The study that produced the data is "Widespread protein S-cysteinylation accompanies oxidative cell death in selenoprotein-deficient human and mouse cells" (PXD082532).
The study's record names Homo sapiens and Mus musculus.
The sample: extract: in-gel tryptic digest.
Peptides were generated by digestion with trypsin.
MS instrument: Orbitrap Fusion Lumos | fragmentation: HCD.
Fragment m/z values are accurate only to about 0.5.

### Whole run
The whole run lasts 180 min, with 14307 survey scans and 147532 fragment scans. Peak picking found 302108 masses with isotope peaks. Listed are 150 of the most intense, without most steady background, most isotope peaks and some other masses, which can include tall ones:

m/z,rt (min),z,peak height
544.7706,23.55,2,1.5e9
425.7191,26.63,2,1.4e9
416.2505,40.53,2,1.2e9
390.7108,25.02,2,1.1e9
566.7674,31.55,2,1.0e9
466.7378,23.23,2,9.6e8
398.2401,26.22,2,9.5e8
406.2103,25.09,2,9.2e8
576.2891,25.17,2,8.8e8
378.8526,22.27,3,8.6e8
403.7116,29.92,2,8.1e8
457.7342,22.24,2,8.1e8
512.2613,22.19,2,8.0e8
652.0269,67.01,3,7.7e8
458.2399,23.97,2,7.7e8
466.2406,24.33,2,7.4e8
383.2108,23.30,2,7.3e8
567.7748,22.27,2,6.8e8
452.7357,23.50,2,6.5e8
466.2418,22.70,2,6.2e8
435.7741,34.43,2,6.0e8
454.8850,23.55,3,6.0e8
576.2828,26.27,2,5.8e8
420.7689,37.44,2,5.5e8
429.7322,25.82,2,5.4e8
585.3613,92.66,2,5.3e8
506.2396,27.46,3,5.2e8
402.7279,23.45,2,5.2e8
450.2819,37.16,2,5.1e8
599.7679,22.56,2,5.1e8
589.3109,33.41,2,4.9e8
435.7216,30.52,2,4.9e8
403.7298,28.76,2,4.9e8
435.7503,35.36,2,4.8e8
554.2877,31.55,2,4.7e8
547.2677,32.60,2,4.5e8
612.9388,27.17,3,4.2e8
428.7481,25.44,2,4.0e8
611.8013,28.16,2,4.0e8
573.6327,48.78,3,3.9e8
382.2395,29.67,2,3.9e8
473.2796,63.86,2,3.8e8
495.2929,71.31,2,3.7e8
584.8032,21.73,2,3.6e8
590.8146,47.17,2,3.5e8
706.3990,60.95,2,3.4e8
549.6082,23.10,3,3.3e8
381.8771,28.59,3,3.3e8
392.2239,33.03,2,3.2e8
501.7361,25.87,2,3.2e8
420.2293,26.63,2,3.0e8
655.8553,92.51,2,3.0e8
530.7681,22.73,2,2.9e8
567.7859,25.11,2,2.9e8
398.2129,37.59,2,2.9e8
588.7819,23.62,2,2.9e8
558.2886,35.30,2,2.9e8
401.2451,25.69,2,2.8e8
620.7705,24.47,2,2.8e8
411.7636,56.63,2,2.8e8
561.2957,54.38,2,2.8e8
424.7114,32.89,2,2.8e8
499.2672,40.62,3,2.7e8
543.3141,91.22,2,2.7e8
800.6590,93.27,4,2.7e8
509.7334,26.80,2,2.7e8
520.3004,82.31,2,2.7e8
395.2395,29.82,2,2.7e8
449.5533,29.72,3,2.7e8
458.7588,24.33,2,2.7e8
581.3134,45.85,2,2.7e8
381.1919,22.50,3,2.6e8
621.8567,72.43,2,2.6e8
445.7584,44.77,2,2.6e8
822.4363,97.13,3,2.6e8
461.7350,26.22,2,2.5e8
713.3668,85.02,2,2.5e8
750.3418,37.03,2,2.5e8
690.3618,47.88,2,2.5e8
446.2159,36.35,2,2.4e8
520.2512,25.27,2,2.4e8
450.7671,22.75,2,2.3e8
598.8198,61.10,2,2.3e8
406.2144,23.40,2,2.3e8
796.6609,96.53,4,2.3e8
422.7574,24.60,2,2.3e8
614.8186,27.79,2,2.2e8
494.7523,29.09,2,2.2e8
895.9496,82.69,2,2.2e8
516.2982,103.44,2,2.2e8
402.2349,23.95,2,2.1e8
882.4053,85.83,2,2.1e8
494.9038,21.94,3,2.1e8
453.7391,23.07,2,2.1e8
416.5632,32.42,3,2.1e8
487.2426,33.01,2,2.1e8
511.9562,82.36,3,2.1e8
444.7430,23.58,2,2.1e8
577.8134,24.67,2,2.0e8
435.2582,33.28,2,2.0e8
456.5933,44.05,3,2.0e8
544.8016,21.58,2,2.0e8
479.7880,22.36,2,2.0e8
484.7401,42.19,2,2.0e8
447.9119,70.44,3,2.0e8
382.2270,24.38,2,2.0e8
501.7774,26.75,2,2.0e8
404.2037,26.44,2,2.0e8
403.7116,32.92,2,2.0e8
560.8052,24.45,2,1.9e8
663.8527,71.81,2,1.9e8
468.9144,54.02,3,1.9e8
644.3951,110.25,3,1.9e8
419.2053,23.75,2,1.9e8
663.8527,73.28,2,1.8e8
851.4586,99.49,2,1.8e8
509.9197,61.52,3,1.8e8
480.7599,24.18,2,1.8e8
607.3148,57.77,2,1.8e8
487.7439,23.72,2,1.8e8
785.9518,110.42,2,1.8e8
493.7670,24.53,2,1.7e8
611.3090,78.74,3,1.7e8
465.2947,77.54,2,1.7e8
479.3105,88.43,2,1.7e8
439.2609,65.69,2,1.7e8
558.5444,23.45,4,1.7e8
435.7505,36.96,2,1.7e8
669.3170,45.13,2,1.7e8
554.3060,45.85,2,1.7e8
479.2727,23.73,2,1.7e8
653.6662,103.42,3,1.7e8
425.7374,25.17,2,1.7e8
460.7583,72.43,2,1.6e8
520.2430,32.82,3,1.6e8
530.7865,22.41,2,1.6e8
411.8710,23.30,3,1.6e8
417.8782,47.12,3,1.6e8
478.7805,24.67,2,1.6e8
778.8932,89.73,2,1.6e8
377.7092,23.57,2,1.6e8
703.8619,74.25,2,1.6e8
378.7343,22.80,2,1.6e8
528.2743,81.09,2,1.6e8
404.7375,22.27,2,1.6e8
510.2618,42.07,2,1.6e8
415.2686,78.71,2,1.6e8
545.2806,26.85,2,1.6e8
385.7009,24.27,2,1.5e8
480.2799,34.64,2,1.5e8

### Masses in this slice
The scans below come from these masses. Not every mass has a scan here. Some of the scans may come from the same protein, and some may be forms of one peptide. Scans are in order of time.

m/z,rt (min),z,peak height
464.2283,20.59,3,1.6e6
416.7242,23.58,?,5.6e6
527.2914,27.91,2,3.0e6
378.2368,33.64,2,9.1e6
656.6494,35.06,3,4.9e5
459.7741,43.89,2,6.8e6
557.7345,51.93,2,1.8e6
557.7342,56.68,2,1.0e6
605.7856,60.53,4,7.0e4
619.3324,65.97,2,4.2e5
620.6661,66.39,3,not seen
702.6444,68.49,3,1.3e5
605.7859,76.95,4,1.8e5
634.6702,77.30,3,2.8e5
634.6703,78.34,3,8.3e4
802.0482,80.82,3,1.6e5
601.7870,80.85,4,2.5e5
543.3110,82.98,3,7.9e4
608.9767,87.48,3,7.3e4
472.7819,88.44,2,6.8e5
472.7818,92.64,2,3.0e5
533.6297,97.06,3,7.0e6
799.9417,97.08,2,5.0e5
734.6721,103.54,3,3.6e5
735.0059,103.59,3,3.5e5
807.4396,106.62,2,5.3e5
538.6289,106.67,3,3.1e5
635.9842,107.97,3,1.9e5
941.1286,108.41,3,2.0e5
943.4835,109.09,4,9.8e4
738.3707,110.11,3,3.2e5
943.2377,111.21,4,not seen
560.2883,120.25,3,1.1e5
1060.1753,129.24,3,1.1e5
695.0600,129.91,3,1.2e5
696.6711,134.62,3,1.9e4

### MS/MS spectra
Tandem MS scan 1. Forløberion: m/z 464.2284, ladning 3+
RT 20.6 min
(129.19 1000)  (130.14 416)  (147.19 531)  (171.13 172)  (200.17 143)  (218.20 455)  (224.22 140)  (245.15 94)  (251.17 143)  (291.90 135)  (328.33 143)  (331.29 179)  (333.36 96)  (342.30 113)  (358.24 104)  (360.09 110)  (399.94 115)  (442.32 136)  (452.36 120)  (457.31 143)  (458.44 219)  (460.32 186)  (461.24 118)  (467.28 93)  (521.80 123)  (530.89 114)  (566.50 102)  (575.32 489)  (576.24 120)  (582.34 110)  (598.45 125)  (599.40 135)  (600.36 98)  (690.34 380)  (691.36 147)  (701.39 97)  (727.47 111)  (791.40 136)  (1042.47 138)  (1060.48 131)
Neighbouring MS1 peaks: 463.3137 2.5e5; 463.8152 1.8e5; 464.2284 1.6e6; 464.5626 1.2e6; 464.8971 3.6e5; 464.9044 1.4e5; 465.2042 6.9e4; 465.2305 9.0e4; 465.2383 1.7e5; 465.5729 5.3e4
Interpreted peaks: no ion series assigned
Peptide: unknown

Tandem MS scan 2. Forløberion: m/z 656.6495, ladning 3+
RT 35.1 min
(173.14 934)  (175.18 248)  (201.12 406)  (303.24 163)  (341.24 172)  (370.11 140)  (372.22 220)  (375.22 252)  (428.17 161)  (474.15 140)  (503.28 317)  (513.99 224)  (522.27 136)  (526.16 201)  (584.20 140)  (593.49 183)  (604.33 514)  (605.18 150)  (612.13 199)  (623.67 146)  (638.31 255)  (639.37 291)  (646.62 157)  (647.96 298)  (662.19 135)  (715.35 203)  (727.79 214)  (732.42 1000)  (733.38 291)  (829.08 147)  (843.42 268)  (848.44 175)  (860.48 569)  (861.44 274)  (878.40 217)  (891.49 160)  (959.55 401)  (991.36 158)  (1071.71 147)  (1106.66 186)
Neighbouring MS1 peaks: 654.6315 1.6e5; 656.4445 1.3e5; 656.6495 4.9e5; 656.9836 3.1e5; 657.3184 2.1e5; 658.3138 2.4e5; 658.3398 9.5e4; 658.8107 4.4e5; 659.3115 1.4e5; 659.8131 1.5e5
Interpreted peaks:
175.18: y1 +R
375.22: y3 +SL
604.33: y5 +TQ
732.42: y6 +Q
860.48: y7 +Q
959.55: y8 +V
1106.66: y9 +M(ox)
201.12: b2 +SL
843.42: y7-NH3
173.14: a2
503.28: y4 or b5
715.35: b7-H2O or y6-NH3
605.18: y5 M+1
861.44: y7 M+1
Peptide: SLTNSETEM(ox)VQQTQSLR, probability 0.99

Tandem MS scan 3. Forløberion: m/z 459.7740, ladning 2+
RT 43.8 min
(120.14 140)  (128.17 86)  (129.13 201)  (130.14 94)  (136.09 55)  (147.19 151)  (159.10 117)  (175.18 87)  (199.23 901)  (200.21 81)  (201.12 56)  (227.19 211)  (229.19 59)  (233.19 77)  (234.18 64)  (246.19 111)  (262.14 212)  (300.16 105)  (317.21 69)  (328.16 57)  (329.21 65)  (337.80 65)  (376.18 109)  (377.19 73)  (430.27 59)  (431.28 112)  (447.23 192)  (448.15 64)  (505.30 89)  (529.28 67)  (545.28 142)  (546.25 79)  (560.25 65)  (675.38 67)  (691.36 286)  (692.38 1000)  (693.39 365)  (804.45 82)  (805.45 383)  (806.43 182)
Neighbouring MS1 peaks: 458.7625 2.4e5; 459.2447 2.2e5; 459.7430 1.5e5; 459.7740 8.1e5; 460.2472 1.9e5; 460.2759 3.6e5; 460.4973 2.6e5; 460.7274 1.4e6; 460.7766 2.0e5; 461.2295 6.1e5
Interpreted peaks:
147.19: y1 +K
246.19: y2 +V
317.21: y3 +A
431.28: y4 +N
545.28: y5 +N
692.38: y6 +F
805.45: y7 +L
227.19: b2 +IL
129.13: y1-H2O
229.19: y2-NH3
300.16: y3-NH3
675.38: y6-NH3
199.23: a2
120.14: Imm-F
693.39: y6 M+1
806.43: y7 M+1
Peptide: ILFNNAVK, probability 0.99

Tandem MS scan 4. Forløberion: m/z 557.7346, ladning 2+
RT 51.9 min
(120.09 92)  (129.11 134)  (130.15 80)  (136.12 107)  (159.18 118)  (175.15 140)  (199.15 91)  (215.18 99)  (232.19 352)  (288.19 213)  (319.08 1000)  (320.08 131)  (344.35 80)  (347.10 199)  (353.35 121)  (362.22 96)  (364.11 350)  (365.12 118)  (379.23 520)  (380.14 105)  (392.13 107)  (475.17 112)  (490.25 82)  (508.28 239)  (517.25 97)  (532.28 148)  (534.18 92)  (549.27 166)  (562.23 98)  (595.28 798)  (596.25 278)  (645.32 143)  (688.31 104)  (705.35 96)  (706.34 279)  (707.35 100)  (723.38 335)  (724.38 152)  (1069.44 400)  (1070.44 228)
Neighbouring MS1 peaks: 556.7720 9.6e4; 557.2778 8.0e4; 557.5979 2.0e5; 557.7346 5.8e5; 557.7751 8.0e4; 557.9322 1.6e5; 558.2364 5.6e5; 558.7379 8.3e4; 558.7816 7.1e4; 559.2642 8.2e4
Interpreted peaks:
175.15: y1 +R
232.19: y2 +G
379.23: y3 +F
508.28: y4 +E
595.28: y5 +S
723.38: y6 +Q
392.13: b2 +C(nem)Y
215.18: y2-NH3
490.25: y4-H2O
705.35: y6-H2O
706.34: y6-NH3
353.35: y6-H2O(2+)
364.11: a2
362.22: y3-NH3 or y6(2+)
120.09: Imm-F
136.12: Imm-Y
380.14: y3 M+1
596.25: y5 M+1
707.35: y6-NH3 M+1
724.38: y6 M+1
Peptide: C(nem)YQSEFGR, probability 0.99

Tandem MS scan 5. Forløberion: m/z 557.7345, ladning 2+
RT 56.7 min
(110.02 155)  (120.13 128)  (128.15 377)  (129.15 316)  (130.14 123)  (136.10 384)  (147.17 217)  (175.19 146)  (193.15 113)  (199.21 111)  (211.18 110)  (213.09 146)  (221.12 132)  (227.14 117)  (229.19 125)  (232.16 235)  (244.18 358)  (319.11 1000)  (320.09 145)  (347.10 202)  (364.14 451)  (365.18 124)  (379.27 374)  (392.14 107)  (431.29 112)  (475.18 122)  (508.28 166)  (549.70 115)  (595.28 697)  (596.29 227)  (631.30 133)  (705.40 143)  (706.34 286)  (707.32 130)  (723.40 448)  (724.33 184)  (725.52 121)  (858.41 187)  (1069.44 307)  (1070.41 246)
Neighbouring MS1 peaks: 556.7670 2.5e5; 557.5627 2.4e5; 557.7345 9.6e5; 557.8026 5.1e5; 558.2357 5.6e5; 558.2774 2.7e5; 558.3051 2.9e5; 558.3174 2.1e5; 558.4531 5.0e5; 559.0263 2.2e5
The same precursor as scan 4, but 5 min later. The peaks in common include that scan's b2, y1, y2, y3, y4, y5 and y6.
Interpreted peaks:
175.19: y1 +R
232.16: y2 +G
379.27: y3 +F
508.28: y4 +E
595.28: y5 +S
723.40: y6 +Q
392.14: b2 +C(nem)Y
705.40: y6-H2O
706.34: y6-NH3
364.14: a2
120.13: Imm-F
136.10: Imm-Y
596.29: y5 M+1
707.32: y6-NH3 M+1
724.33: y6 M+1
Peptide: C(nem)YQSEFGR, probability 0.99

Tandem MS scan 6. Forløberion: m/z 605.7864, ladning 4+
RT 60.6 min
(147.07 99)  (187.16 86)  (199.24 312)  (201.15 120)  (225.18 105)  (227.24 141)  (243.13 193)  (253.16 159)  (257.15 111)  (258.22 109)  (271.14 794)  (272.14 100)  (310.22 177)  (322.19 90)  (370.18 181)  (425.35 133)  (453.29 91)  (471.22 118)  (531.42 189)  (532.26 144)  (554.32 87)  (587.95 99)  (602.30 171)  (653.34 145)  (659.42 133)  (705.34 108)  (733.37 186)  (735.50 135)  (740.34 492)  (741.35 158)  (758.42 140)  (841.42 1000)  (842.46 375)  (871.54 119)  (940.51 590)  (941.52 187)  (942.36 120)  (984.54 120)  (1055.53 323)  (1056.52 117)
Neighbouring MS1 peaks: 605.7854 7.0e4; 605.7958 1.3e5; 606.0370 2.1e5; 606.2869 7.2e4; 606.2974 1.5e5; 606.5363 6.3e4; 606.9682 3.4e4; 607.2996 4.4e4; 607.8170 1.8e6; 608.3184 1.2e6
Interpreted peaks:
147.07: y1 +K
531.42: y5
602.30: y6 +A
733.37: y7 +M
227.24: b2 +IL
735.50: b12(2+)
257.15: y2-H2O
199.24: a2
984.54: a8
Peptide: ILQEYVEHQVDDAM(ox)MANAAQK, probability 0.80; or ILQEYVEHQVDDAMM(ox)ANAAQK, probability 0.05
These differ only in where the modification sits.

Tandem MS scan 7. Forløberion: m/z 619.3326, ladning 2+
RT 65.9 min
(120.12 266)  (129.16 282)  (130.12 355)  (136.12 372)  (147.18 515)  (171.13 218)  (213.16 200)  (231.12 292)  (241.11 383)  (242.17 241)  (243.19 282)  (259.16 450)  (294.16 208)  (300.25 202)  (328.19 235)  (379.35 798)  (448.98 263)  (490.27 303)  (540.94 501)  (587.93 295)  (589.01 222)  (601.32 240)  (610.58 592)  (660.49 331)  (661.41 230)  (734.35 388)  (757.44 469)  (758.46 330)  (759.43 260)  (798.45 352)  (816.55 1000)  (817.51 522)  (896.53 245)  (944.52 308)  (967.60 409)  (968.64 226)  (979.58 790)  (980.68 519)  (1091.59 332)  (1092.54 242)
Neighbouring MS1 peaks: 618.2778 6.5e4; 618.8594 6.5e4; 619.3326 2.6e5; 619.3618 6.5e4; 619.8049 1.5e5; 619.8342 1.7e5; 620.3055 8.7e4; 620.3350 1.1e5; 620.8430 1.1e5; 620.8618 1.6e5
Interpreted peaks:
147.18: y1 +K
294.16: y2 +F
660.49: y5 +RPL
816.55: y7 +GV
979.58: y8 +Y
490.27: y8(2+)
540.94: y9(2+) +T
259.16: b2 +(ac)-DT
734.35: b6
944.52: b8 +PL
1091.59: b9 +F
129.16: y1-H2O
241.11: b2-H2O
130.12: a1
231.12: a2
610.58: prec-H2O(2+)
120.12: Imm-F
136.12: Imm-Y
817.51: y7 M+1
980.68: y8 M+1
1092.54: b9 M+1
Peptide: (ac)-DTYGVRPLFK, probability 0.75

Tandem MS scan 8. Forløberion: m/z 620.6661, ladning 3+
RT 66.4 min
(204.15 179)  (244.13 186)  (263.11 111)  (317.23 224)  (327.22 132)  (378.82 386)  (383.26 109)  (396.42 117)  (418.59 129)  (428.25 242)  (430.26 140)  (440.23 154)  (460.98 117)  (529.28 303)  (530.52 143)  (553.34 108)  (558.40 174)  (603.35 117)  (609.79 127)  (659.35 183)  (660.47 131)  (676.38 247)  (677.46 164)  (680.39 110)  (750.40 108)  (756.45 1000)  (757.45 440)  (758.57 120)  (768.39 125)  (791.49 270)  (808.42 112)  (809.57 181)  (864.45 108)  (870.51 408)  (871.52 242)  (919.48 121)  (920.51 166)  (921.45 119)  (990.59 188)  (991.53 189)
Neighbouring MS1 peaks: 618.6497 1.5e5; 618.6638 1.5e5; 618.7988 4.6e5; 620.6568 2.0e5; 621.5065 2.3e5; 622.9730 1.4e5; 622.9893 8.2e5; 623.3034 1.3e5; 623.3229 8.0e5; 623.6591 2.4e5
Interpreted peaks:
204.15: y2 +GK
317.23: y3 +L
430.26: y4 +I
558.40: y5 +Q
756.45: y7 +PT
378.82: y7(2+)
870.51: y8 +N
428.25: b4
529.28: b5 +T
676.38: b6 +F
791.49: b7 +D
396.42: b7(2+)
919.48: b8 +Q
990.59: b9 +A
659.35: y6 or b6-NH3
757.45: y7 M+1
871.52: y8 M+1
Peptide: KEAVTFDQANPTQILGK, probability 0.99

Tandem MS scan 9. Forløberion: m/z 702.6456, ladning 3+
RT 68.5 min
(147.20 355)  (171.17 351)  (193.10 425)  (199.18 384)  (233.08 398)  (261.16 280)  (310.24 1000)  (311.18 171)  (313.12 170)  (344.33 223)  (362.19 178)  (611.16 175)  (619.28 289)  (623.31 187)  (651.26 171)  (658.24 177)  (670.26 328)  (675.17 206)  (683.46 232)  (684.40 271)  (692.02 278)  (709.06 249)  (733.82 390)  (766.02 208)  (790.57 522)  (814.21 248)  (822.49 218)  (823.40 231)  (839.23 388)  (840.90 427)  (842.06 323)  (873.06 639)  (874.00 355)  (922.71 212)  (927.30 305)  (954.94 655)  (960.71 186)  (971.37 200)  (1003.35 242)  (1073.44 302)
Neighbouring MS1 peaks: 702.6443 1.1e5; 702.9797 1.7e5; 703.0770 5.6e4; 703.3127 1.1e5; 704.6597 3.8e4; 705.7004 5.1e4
Interpreted peaks:
147.20: y1 +K
310.24: y2 +Y
839.23: y6
766.02: y12(2+)
822.49: y13(2+) +I
873.06: y14(2+) +T
1003.35: y16(2+) +PY
199.18: b2 +TP
362.19: b3 +Y
683.46: y11-H2O(2+)
971.37: b16-H2O(2+)
171.17: a2
Peptide: TPYTIM(ox)FGPDKC(nem)GEDYK, probability 0.99

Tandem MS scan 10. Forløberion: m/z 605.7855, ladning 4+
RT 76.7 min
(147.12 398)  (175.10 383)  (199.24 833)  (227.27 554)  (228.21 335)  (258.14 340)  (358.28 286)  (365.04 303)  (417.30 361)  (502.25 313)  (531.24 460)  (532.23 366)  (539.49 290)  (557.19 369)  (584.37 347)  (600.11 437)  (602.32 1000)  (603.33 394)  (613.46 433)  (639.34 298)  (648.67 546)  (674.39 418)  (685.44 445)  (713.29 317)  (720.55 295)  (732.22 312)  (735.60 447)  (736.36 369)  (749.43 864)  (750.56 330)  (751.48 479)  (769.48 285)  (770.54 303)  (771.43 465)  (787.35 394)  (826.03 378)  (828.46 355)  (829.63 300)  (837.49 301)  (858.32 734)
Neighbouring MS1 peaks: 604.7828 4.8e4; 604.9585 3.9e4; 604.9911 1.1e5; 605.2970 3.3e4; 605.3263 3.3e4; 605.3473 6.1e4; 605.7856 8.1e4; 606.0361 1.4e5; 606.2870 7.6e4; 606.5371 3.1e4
Interpreted peaks:
147.12: y1 +K
417.30: y4 +AAQ
531.24: y5 +N
602.32: y6 +A
749.43: y7 +M(ox)
227.27: b2 +IL
735.60: b12(2+)
584.37: y6-H2O
199.24: a2
603.33: y6 M+1
750.56: y7 M+1
Peptide: ILQEYVEHQVDDAMM(ox)ANAAQK, probability 0.85; or ILQEYVEHQVDDAM(ox)MANAAQK, probability 0.15
These differ only in where the modification sits.

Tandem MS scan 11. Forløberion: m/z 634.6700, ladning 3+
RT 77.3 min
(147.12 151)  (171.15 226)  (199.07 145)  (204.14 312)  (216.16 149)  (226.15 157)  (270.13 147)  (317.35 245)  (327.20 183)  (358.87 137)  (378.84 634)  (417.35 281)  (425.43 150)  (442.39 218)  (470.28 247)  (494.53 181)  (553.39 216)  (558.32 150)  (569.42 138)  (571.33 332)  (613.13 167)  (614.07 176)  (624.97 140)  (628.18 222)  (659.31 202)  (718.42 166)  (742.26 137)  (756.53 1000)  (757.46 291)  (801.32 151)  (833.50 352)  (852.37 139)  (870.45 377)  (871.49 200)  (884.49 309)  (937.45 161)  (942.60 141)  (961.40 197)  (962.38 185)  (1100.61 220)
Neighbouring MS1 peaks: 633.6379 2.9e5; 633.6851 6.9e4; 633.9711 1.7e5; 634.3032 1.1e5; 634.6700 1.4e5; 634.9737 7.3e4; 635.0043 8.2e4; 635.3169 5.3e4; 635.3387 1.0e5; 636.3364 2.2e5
Against scan 8, the neutral mass is about 42.01 Da heavier. Shared peaks include scan 8's y2, y3, y5, y7, y7(2+) and y8. Shifted by that mass, divided by the ion's charge: scan 8's b4 to 470.28, b5 to 571.33, b6 to 718.42, b7 to 833.50, b7(2+) to 417.35.
Interpreted peaks:
147.12: y1 +K
204.14: y2 +G
317.35: y3 +L
558.32: y5 +QI
659.31: y6 +T
756.53: y7 +P
378.84: y7(2+)
870.45: y8 +N
171.15: b1 +(ac)-K
470.28: b4 +EAV
571.33: b5 +T
718.42: b6 +F
833.50: b7 +D
417.35: b7(2+)
961.40: b8 +Q
553.39: b5-H2O
757.46: y7 M+1
871.49: y8 M+1
Peptide: (ac)-KEAVTFDQANPTQILGK, probability 0.90

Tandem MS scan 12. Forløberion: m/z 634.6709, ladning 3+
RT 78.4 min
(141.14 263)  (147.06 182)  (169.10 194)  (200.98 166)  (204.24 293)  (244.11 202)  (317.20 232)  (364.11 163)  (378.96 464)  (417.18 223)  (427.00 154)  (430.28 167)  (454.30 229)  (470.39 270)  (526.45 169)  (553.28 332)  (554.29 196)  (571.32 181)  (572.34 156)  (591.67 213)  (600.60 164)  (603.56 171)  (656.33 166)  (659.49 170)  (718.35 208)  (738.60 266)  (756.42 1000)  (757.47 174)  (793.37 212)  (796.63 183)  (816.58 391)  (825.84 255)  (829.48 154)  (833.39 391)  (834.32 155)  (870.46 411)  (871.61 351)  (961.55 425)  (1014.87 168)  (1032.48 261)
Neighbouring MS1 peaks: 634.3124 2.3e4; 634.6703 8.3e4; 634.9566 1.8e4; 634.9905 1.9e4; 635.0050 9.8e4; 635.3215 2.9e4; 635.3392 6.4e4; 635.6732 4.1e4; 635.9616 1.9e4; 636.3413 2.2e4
The same precursor as scan 11. Shared peaks include that scan's b8, y1, y2, y3, y6, y7, y7(2+) and y8.
Interpreted peaks:
147.06: y1 +K
204.24: y2 +G
317.20: y3 +L
430.28: y4 +I
659.49: y6 +TQ
756.42: y7 +P
378.96: y7(2+)
870.46: y8 +N
470.39: b4
571.32: b5 +T
718.35: b6 +F
833.39: b7 +D
417.18: b7(2+)
961.55: b8 +Q
1032.48: b9 +A
526.45: y10-H2O(2+)
553.28: b5-H2O
757.47: y7 M+1
834.32: b7 M+1
Peptide: (ac)-KEAVTFDQANPTQILGK, probability 0.80

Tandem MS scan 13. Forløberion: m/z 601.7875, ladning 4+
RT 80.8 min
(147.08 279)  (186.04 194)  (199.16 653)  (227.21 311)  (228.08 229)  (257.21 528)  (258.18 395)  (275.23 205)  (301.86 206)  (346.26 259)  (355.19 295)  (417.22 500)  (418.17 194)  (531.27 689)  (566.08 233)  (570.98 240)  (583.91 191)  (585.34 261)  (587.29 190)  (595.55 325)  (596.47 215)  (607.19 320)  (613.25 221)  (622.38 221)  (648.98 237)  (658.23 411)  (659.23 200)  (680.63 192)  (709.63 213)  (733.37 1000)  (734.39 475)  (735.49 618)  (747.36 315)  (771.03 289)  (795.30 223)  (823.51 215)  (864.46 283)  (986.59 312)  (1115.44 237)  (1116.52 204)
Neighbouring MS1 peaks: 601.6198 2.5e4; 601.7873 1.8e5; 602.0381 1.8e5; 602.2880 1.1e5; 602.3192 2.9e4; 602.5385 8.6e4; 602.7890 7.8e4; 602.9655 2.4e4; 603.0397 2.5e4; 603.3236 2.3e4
Against scan 10, this peptide measures about 15.99 Da lighter. Recurring here: that scan's b2, b12(2+), y1, y4 and y5. Moved by the same mass: scan 10's y7 to 733.37.
Interpreted peaks:
147.08: y1 +K
275.23: y2 +Q
346.26: y3 +A
417.22: y4 +A
531.27: y5 +N
301.86: y6(2+) +A
733.37: y7 +M
864.46: y8 +M
227.21: b2 +IL
355.19: b3 +Q
570.98: b9(2+)
735.49: b12(2+) +VDD
771.03: b13(2+) +A
257.21: y2-H2O
585.34: y6-NH3
199.16: a2
418.17: y4 M+1
734.39: y7 M+1
Peptide: ILQEYVEHQVDDAMMANAAQK, probability 0.99

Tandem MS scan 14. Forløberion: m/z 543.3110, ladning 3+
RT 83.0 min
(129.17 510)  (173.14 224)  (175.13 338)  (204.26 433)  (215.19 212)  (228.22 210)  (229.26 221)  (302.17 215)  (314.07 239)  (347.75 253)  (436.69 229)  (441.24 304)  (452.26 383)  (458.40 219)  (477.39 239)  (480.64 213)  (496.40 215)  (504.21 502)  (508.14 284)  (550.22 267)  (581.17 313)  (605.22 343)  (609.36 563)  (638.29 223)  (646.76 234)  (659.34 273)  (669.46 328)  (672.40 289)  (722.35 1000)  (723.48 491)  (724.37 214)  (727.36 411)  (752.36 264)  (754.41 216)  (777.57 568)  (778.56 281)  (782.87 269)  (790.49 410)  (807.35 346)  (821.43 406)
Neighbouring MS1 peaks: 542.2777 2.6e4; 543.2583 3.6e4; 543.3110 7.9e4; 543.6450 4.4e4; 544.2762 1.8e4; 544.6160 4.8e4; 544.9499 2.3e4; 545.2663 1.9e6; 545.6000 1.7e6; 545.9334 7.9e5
Interpreted peaks:
204.26: y2 +GK
452.26: y4 +TF
807.35: y7 +QNI
672.40: y12(2+)
441.24: b3 +(ac)-LER
609.36: b5 +PA
722.35: b6 +I
821.43: b7 +V
129.17: y1-H2O
723.48: b6 M+1
Peptide: (ac)-LERPAIVQNITFGK, probability 0.85

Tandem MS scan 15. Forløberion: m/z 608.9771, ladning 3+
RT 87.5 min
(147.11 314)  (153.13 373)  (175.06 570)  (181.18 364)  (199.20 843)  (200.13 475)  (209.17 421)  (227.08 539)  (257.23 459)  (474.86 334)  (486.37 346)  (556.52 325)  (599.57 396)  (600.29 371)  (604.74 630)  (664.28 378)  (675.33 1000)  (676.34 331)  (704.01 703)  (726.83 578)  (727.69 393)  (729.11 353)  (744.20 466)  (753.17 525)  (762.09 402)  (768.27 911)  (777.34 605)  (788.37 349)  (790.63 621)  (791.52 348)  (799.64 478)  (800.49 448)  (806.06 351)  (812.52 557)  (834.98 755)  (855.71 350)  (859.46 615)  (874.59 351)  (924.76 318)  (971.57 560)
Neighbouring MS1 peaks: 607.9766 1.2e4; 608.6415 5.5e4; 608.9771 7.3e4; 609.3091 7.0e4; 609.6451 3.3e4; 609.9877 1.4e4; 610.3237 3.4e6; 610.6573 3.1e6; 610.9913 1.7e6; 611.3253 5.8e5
Interpreted peaks:
147.11: y1 +K
486.37: y4 +LIL
777.34: y6 +QY
874.59: y7 +P
971.57: y8 +P
726.83: b12(2+)
Peptide: WSSESNYPPQYLILK, probability 0.90

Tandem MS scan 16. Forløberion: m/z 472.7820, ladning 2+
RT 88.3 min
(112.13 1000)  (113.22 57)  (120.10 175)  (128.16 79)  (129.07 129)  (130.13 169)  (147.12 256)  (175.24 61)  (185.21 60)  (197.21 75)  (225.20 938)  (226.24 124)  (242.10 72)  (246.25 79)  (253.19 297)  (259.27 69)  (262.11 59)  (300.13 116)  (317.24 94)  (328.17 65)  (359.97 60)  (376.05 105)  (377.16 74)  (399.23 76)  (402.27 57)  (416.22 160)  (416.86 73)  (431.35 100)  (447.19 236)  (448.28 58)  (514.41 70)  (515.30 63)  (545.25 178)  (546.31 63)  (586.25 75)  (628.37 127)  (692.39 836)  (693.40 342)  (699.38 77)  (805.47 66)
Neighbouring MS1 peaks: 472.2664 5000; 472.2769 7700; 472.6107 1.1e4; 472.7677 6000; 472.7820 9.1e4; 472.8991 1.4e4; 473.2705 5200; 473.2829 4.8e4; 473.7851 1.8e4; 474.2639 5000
Against scan 3, this peptide measures about 26.02 Da heavier. Recurring here: that scan's y1, y2, y3, y4, y5, y6 and y7. Shifted by that mass: scan 3's b2 to 253.19.
Interpreted peaks:
147.12: y1 +K
246.25: y2 +V
317.24: y3 +A
431.35: y4 +N
545.25: y5 +N
692.39: y6 +F
805.47: y7 +L
253.19: b2 +(+26)-IL
514.41: b4 +FN
628.37: b5 +N
699.38: b6 +A
129.07: y1-H2O
130.13: y1-NH3
300.13: y3-NH3
112.13: a1
225.20: a2
120.10: Imm-F
546.31: y5 M+1
693.40: y6 M+1
Peptide: (+26)-ILFNNAVK, probability 0.85

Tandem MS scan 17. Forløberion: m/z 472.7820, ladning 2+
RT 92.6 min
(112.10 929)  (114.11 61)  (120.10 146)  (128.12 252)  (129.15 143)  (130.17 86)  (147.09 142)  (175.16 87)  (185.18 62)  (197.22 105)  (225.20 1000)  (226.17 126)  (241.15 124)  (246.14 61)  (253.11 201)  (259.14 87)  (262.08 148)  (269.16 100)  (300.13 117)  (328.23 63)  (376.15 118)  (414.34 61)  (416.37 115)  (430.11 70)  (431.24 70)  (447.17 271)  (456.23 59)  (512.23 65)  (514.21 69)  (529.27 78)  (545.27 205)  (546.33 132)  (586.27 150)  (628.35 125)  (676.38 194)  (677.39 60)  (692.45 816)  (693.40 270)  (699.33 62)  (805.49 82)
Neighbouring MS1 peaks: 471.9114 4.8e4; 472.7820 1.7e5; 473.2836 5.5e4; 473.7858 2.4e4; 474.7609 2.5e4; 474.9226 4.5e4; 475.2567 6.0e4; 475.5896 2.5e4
The same precursor as scan 16, but 4 min later. Shared peaks include scan 16's b5, b6, y1, y2, y4, y5, y6 and y7.
Interpreted peaks:
147.09: y1 +K
246.14: y2 +V
431.24: y4 +NA
545.27: y5 +N
692.45: y6 +F
805.49: y7 +L
253.11: b2 +(+26)-IL
514.21: b4 +FN
628.35: b5 +N
699.33: b6 +A
300.13: y3-NH3
414.34: y4-NH3
112.10: a1
225.20: a2
120.10: Imm-F
693.40: y6 M+1
Peptide: (+26)-ILFNNAVK, probability 0.85

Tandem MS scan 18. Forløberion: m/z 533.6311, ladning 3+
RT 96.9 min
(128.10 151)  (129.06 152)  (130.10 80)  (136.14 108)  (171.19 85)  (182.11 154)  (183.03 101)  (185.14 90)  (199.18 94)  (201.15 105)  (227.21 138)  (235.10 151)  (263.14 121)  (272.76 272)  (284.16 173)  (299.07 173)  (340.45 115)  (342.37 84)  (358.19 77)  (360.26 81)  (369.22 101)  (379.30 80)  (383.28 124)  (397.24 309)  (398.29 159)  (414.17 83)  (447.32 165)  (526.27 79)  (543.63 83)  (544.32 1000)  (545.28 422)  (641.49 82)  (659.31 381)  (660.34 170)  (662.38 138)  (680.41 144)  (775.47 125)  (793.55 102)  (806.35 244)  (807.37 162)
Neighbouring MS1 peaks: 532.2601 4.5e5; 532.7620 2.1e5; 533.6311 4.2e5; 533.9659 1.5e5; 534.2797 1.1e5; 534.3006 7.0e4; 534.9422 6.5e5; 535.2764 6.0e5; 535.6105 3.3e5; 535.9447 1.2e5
Interpreted peaks:
360.26: y3 +NVK
447.32: y4 +S
544.32: y5 +P
272.76: y5(2+)
659.31: y6 +D
806.35: y7 +F
284.16: b2 +(ac)-LK
199.18: b3(2+) +I
680.41: b6 +PEG
793.55: b7 +L
129.06: y1-H2O
526.27: y5-H2O
379.30: b3-H2O
662.38: b6-H2O
775.47: b7-H2O
128.10: a1
369.22: a3
397.24: b3 or b7(2+)
545.28: y5 M+1
660.34: y6 M+1
807.37: y7 M+1
Peptide: (ac)-LKIPEGLFDPSNVK, probability 0.85

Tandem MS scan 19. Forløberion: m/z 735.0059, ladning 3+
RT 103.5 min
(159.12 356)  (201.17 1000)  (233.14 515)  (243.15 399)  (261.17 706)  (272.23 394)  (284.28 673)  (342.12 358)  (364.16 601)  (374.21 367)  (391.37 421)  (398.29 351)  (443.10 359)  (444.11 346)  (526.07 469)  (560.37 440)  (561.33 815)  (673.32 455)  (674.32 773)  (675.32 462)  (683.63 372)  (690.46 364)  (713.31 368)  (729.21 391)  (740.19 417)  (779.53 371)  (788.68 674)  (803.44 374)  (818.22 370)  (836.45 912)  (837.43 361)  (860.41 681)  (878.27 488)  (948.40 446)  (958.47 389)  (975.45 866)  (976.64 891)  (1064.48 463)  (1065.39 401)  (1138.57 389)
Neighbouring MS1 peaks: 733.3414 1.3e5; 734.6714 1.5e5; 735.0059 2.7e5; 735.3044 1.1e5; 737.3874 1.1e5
Interpreted peaks:
284.28: y2 +HK
398.29: y3 +N
561.33: y4 +Y
674.32: y5 +I
803.44: y6 +E
860.41: y7 +G
975.45: y8 +N(deam)
1138.57: y9 +Y
683.63: y10(2+) +C(nem)
740.19: y11(2+) +L
261.17: b2 +YP
836.45: b6
1064.48: b7 +C(nem)
243.15: b2-H2O
233.14: a2
159.12: Imm-W
837.43: b6 M+1
Peptide: YPYLWLC(nem)YN(deam)GEIYNHK at M+1, probability 0.90

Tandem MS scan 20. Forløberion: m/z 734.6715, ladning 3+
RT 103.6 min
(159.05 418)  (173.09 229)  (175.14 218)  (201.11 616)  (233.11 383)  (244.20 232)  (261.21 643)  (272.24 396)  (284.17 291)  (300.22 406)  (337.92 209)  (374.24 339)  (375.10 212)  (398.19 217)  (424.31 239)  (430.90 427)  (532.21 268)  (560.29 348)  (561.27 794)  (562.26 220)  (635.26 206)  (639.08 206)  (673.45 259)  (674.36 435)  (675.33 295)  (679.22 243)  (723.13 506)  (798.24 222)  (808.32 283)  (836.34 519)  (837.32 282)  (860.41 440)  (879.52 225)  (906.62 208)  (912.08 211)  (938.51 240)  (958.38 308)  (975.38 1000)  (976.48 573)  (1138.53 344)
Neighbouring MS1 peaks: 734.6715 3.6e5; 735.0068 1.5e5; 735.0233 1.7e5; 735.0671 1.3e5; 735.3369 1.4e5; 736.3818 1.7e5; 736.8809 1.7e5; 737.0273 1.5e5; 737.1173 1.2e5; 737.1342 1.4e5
Interpreted peaks:
284.17: y2 +HK
398.19: y3 +N
561.27: y4 +Y
674.36: y5 +I
337.92: y5(2+)
860.41: y7 +GE
430.90: y7(2+)
975.38: y8 +N(deam)
1138.53: y9 +Y
261.21: b2 +YP
424.31: b3 +Y
836.34: b6 +LWL
233.11: a2
159.05: Imm-W
562.26: y4 M+1
837.32: b6 M+1
976.48: y8 M+1
Peptide: YPYLWLC(nem)YN(deam)GEIYNHK, probability 0.99

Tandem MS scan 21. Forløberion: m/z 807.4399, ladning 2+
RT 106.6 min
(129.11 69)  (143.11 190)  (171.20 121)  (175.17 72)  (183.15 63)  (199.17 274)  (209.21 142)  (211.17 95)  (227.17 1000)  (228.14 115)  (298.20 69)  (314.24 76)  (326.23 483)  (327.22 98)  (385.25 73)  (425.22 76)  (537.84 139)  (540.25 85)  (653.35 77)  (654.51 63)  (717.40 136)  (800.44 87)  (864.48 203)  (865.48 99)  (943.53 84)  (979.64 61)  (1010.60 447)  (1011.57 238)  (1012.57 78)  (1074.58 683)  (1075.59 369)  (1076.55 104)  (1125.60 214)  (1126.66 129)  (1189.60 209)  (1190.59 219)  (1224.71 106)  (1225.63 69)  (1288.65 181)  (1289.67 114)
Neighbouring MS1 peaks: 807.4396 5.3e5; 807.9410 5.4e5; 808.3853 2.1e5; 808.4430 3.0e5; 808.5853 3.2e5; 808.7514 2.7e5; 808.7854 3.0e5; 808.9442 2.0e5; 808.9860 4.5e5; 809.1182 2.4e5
Interpreted peaks:
175.17: y1 +R
385.25: y3 +PI
717.40: y6 +GM(ox)Q
864.48: y7 +F
1074.58: y9 +PL
537.84: y9(2+)
1189.60: y10 +D
1288.65: y11 +V
227.17: b2 +(ac)-LA
326.23: b3 +V
425.22: b4 +V
540.25: b5 +D
209.21: b2-H2O
199.17: a2
298.20: a3
865.48: y7 M+1
1075.59: y9 M+1
1289.67: y11 M+1
Peptide: (ac)-LAVVDPLFGM(ox)QPIR, probability 0.85

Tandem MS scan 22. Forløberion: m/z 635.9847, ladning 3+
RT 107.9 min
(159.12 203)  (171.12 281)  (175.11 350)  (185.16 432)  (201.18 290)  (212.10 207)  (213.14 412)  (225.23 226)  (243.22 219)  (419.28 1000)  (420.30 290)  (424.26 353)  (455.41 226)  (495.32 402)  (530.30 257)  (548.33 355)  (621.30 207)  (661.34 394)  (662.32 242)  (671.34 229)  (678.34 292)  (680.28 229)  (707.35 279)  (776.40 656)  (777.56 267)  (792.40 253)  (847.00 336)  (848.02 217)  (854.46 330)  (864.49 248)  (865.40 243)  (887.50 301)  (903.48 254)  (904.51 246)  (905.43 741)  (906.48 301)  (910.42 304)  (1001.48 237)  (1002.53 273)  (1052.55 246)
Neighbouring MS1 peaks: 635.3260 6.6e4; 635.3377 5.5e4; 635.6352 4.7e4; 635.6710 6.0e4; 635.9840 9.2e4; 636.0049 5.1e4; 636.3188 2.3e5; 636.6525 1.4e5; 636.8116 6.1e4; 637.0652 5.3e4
Interpreted peaks:
175.11: y1 +R
419.28: y3 +PF
548.33: y4 +E
661.34: y5 +L
776.40: y6 +D
905.43: y7 +E
1052.55: y8 +F
171.12: b1 +(ac)-K
495.32: b4 +IPN
707.35: b6 +PD
854.46: b7 +F
1001.48: b8 +F
680.28: b11(2+) +EDL
530.30: y4-H2O
420.30: y3 M+1
777.56: y6 M+1
906.48: y7 M+1
Peptide: (ac)-KIPNPDFFEDLEPFR, probability 0.90

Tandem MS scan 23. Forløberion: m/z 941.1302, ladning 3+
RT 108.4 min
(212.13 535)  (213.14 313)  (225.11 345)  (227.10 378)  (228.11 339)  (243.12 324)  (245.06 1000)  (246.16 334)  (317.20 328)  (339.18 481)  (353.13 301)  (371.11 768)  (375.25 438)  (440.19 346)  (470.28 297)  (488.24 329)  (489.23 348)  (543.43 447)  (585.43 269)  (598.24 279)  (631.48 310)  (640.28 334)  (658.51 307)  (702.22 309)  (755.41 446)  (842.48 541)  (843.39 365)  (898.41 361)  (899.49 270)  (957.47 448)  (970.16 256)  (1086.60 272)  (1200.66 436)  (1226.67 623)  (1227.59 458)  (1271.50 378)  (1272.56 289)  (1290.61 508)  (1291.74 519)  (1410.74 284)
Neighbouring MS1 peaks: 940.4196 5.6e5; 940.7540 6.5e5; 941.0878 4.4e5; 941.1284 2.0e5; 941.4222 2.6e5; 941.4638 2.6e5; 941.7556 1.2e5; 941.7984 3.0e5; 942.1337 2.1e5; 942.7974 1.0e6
Interpreted peaks:
246.16: y2 +AR
317.20: y3 +A
543.43: y5 +LL
658.51: y6 +D
755.41: y7 +P
842.48: y8 +S
957.47: y9 +D
1086.60: y10 +E
1290.61: y12 +GM(ox)
702.22: y13(2+) +I
243.12: b2 +(ac)-EA
371.11: b3 +Q
470.28: b4 +V
598.24: b5 +Q
1200.66: b10
225.11: b2-H2O
353.13: b3-H2O
843.39: y8 M+1
1291.74: y12 M+1
Peptide: (ac)-EAQVQYPLQTFAIGM(ox)EDSPDLLAAR, probability 0.80

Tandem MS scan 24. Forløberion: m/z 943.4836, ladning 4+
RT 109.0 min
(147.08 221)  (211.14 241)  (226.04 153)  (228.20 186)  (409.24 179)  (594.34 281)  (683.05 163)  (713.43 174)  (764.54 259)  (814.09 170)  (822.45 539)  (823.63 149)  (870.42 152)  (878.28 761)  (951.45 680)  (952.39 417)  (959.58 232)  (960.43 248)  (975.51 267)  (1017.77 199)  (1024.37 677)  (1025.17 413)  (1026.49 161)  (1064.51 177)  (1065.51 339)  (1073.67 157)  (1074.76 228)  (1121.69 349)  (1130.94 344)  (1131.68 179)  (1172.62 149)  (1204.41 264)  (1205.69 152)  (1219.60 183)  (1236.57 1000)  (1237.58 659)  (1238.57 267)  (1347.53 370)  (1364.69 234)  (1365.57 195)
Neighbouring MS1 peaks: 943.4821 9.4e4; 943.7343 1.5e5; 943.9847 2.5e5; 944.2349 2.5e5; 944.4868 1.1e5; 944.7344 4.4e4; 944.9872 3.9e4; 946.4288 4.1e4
Interpreted peaks:
147.08: y1 +K
409.24: y3 +YV
594.34: y6 +GGA
822.45: y7 +C(nem)
951.45: y8 +E
1064.51: y9 +I
1121.69: y10 +G
1236.57: y11 +N(deam)
1364.69: y12 +Q
713.43: b6
975.51: b8 +FD
764.54: b13(2+)
814.09: b14(2+) +V
878.28: b15(2+) +Q
959.58: b16(2+) +Y
1024.37: b17(2+) +E
1130.94: b19(2+) +VN
1204.41: b20(2+) +F
1219.60: y11-NH3
211.14: b2-NH3
228.20: b2 or y2-H2O
683.05: y12(2+) or b17(3+)
823.63: y7 M+1
952.39: y8 M+1
1237.58: y11 M+1
1365.57: y12 M+1
Peptide: LNKPFLFDTKPLIVQYEVNFQN(deam)GIEC(nem)GGAYVK, probability 0.98

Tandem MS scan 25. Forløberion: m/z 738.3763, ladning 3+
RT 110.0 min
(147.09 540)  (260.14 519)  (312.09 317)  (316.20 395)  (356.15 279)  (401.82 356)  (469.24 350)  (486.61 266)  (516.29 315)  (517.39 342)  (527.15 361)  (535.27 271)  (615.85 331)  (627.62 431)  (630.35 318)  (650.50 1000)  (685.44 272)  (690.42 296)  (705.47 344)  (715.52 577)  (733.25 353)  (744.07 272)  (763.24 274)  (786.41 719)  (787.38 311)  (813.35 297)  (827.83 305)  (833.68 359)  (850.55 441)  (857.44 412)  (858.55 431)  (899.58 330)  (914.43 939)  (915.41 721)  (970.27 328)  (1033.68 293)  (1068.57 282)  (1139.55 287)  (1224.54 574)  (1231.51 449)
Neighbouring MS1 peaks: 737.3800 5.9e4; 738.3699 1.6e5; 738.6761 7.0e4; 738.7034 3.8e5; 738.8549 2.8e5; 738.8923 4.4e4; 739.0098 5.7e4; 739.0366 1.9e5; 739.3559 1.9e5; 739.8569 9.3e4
Interpreted peaks: no ion series assigned
Peptide: no reliable match

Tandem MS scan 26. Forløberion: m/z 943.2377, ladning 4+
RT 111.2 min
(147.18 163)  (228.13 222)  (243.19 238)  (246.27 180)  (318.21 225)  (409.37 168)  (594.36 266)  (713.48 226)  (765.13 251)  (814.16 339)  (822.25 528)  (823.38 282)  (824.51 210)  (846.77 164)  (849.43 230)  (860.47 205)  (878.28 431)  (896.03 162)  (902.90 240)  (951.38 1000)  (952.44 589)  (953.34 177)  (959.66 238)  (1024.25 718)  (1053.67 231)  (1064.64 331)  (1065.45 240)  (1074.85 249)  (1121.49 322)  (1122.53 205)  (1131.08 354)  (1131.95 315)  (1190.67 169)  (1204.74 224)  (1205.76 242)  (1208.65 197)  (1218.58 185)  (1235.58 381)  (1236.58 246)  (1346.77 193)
Relative to scan 24, this peptide measures about 0.98 Da lighter. Shared peaks include that scan's b19(2+), y1, y3, y6, y7, y8, y9 and y10.
Interpreted peaks:
147.18: y1 +K
246.27: y2 +V
409.37: y3 +Y
594.36: y6 +GGA
822.25: y7 +C(nem)
951.38: y8 +E
1064.64: y9 +I
1121.49: y10 +G
1235.58: y11 +N
228.13: b2 +LN
713.48: b6
860.47: b7 +F
1204.74: b10 +DTK
814.16: b14(2+)
878.28: b15(2+) +Q
959.66: b16(2+) +Y
1024.25: b17(2+) +E
1131.08: b19(2+) +VN
902.90: b23(3+)
1208.65: b31(3+)
1218.58: y11-NH3
823.38: y7 M+1
952.44: y8 M+1
1065.45: y9 M+1
1122.53: y10 M+1
1236.58: y11 M+1
Peptide: LNKPFLFDTKPLIVQYEVNFQNGIEC(nem)GGAYVK, probability 0.99

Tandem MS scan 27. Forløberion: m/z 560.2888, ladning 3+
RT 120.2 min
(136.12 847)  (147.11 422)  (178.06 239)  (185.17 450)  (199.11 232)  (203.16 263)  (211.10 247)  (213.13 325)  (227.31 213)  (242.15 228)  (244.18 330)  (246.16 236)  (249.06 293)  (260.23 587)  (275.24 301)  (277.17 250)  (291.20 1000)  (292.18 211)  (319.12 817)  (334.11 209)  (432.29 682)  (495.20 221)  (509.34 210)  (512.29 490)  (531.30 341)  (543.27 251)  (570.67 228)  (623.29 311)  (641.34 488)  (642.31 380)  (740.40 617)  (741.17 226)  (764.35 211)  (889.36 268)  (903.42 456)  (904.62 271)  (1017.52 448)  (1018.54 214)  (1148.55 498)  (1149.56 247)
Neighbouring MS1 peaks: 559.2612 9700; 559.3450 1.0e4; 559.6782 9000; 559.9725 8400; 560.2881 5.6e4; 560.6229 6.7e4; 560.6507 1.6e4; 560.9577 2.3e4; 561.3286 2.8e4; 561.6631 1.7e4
Interpreted peaks:
147.11: y1 +K
260.23: y2 +L
512.29: y4 +HD
641.34: y5 +E
740.40: y6 +V
903.42: y7 +Y
1017.52: y8 +N
509.34: y8(2+)
1148.55: y9 +M
319.12: b2 +(ac)-IY
432.29: b3 +I
531.30: b4 +V
242.15: y2-H2O
495.20: y4-NH3
623.29: y5-H2O
291.20: a2
136.12: Imm-Y
1018.54: y8 M+1
1149.56: y9 M+1
Peptide: (ac)-IYIVMNYVEHDLK, probability 0.85

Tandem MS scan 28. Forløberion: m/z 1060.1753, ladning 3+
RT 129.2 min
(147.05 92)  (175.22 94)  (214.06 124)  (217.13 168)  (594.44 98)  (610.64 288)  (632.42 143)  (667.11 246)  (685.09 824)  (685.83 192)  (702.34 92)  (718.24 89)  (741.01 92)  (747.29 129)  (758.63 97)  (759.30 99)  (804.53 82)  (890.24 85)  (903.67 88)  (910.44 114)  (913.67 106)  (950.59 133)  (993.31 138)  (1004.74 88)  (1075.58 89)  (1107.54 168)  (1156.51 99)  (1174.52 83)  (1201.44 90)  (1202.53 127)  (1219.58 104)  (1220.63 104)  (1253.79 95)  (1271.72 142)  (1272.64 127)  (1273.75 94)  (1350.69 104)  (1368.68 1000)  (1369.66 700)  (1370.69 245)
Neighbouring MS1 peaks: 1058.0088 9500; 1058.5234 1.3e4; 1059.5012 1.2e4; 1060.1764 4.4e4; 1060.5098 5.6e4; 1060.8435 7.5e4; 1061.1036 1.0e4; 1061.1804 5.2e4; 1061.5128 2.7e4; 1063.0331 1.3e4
Interpreted peaks:
175.22: y1 +R
632.42: y5
747.29: y6 +D
910.44: y7 +Y
1174.52: y9 +TY
1271.72: y10 +P
1368.68: y11 +P
685.09: y11(2+)
217.13: b2 +SE
993.31: b9
1219.58: b11 +LI
702.34: b13(2+) +LA
759.30: b14(2+) +L
1156.51: y9-H2O
1350.69: y11-H2O
718.24: b7-NH3
1202.53: b11-NH3
1272.64: y10 M+1
1369.66: y11 M+1
Peptide: SELSGNM(ox)EELILALFM(ox)PPTYYDAWSLR, probability 0.90

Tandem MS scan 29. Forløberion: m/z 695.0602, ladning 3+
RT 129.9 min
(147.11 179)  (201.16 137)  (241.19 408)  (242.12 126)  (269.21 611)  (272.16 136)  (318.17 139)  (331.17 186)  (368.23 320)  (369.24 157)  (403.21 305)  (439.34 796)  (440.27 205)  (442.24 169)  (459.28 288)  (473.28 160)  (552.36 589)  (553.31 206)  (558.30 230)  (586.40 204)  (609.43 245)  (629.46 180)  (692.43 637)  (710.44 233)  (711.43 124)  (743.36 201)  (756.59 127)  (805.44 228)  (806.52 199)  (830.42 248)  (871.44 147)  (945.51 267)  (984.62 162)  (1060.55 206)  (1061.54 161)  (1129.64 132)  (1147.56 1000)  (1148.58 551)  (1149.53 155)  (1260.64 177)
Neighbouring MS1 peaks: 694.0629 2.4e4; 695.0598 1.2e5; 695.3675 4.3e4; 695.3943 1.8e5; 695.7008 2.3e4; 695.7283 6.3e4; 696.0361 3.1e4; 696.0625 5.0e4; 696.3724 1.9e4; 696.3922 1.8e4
Interpreted peaks:
147.11: y1 +K
331.17: y3 +LA
459.28: y4 +Q
558.30: y5 +V
629.46: y6 +A
743.36: y7 +N
830.42: y8 +S
945.51: y9 +D
473.28: y9(2+)
1060.55: y10 +D
1147.56: y11 +S
1260.64: y12 +I
269.21: b2 +(ac)-LL
368.23: b3 +V
439.34: b4 +A
552.36: b5 +L
609.43: b6 +G
710.44: b7 +T
201.16: y2-NH3
442.24: y4-NH3
692.43: b7-H2O
805.44: b8-H2O
241.19: a2
440.27: b4 M+1
553.31: b5 M+1
711.43: b7 M+1
1061.54: y10 M+1
1148.58: y11 M+1
Peptide: (ac)-LLVALGTLISDDSNAVQLAK, probability 0.85

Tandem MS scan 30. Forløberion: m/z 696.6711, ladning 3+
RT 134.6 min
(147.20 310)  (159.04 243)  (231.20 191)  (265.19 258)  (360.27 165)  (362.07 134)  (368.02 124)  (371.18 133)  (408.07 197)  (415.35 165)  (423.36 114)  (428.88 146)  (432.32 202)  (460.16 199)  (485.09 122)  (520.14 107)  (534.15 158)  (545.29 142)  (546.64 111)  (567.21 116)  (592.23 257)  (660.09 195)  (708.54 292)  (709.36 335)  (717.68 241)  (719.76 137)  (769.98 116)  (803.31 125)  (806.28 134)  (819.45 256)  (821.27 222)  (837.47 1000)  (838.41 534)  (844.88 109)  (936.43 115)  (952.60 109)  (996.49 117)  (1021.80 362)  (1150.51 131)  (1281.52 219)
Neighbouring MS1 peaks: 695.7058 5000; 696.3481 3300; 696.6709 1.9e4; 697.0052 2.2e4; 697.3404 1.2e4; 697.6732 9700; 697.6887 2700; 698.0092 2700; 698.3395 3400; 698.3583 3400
Interpreted peaks:
147.20: y1 +K
432.32: y4 +DAV
545.29: y5 +I
708.54: y6 +Y
837.47: y7 +E
1021.80: y9 +AI
1150.51: y10 +E
1281.52: y11 +M
534.15: b9(2+)
415.35: y4-NH3
819.45: y7-H2O
838.41: y7 M+1
Peptide: ADISSWFMEAIEYIDAVK, probability 0.99

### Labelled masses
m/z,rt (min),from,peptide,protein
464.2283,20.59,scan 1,unlabelled,-
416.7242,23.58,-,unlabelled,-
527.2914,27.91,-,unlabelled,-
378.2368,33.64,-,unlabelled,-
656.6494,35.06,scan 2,SLTNSETEM(ox)VQQTQSLR,TRIM5
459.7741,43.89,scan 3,ILFNNAVK,ASNS
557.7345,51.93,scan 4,C(nem)YQSEFGR,ANXA7
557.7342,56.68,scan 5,C(nem)YQSEFGR,ANXA7
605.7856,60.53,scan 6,ILQEYVEHQVDDAM(ox)MANAAQK (site uncertain),ASNS
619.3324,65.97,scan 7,(ac)-DTYGVRPLFK (uncertain),"ASNS, if the peptide is right"
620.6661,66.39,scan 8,KEAVTFDQANPTQILGK,PLAA
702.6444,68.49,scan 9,TPYTIM(ox)FGPDKC(nem)GEDYK,CANX
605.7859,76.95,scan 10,ILQEYVEHQVDDAMM(ox)ANAAQK (site uncertain),ASNS
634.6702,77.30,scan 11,(ac)-KEAVTFDQANPTQILGK,PLAA
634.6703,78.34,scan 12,(ac)-KEAVTFDQANPTQILGK (uncertain),"PLAA, if the peptide is right"
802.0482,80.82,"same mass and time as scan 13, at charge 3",ILQEYVEHQVDDAMMANAAQK,ASNS
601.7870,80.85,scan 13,ILQEYVEHQVDDAMMANAAQK,ASNS
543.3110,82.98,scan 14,(ac)-LERPAIVQNITFGK,MKLN1
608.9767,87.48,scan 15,WSSESNYPPQYLILK,MKLN1
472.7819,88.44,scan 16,(+26)-ILFNNAVK,ASNS
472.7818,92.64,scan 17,(+26)-ILFNNAVK,ASNS
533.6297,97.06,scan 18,(ac)-LKIPEGLFDPSNVK,ACTL6A
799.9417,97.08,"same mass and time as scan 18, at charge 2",(ac)-LKIPEGLFDPSNVK,ACTL6A
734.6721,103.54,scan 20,YPYLWLC(nem)YN(deam)GEIYNHK,ASNS
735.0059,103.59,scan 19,YPYLWLC(nem)YN(deam)GEIYNHK at M+1,ASNS
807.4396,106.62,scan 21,(ac)-LAVVDPLFGM(ox)QPIR,ASNS
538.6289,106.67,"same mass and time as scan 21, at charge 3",(ac)-LAVVDPLFGM(ox)QPIR,ASNS
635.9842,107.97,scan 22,(ac)-KIPNPDFFEDLEPFR,CANX
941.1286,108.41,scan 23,(ac)-EAQVQYPLQTFAIGM(ox)EDSPDLLAAR (uncertain),"ASNS, if the peptide is right"
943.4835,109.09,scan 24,LNKPFLFDTKPLIVQYEVNFQN(deam)GIEC(nem)GGAYVK,CANX
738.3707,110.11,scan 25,unlabelled,-
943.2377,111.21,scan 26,LNKPFLFDTKPLIVQYEVNFQNGIEC(nem)GGAYVK,CANX
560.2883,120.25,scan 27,(ac)-IYIVMNYVEHDLK,CDK11A (or a close relative)
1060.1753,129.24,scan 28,SELSGNM(ox)EELILALFM(ox)PPTYYDAWSLR,ANXA7
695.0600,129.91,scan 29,(ac)-LLVALGTLISDDSNAVQLAK,PLAA
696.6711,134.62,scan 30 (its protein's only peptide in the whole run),ADISSWFMEAIEYIDAVK,DUSP4 (rests on one peptide)

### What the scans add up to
- Scans 3, 6, 10, 13, 16, 17, 19, 20 and 21: 4 peptides of Asparagine synthetase [glutamine-hydrolyzing] (ASNS, P08243, Homo sapiens). These scans cover residues 50-63, 67-82, 237-244 and 484-504 of its 561 residues. Scans 7 and 23 may belong here too.
- Scans 4, 5 and 28: 2 peptides of Annexin A7 (ANXA7, P20073, Homo sapiens). These scans cover residues 241-267 and 298-305 of its 488 residues.
- Scans 8, 11 and 29: 2 peptides of Phospholipase A-2-activating protein (PLAA, Q9Y263, Homo sapiens). These scans cover residues 538-554 and 745-764 of its 795 residues. Scan 12 may belong here too.
- Scans 9, 22, 24 and 26: 3 peptides of Calnexin (CANX, P27824, Homo sapiens). These scans cover residues 135-166, 183-199 and 401-415 of its 592 residues.
- Scans 14 and 15: 2 peptides of Muskelin (MKLN1, Q9UL63, Homo sapiens). These scans cover residues 47-75 of its 735 residues.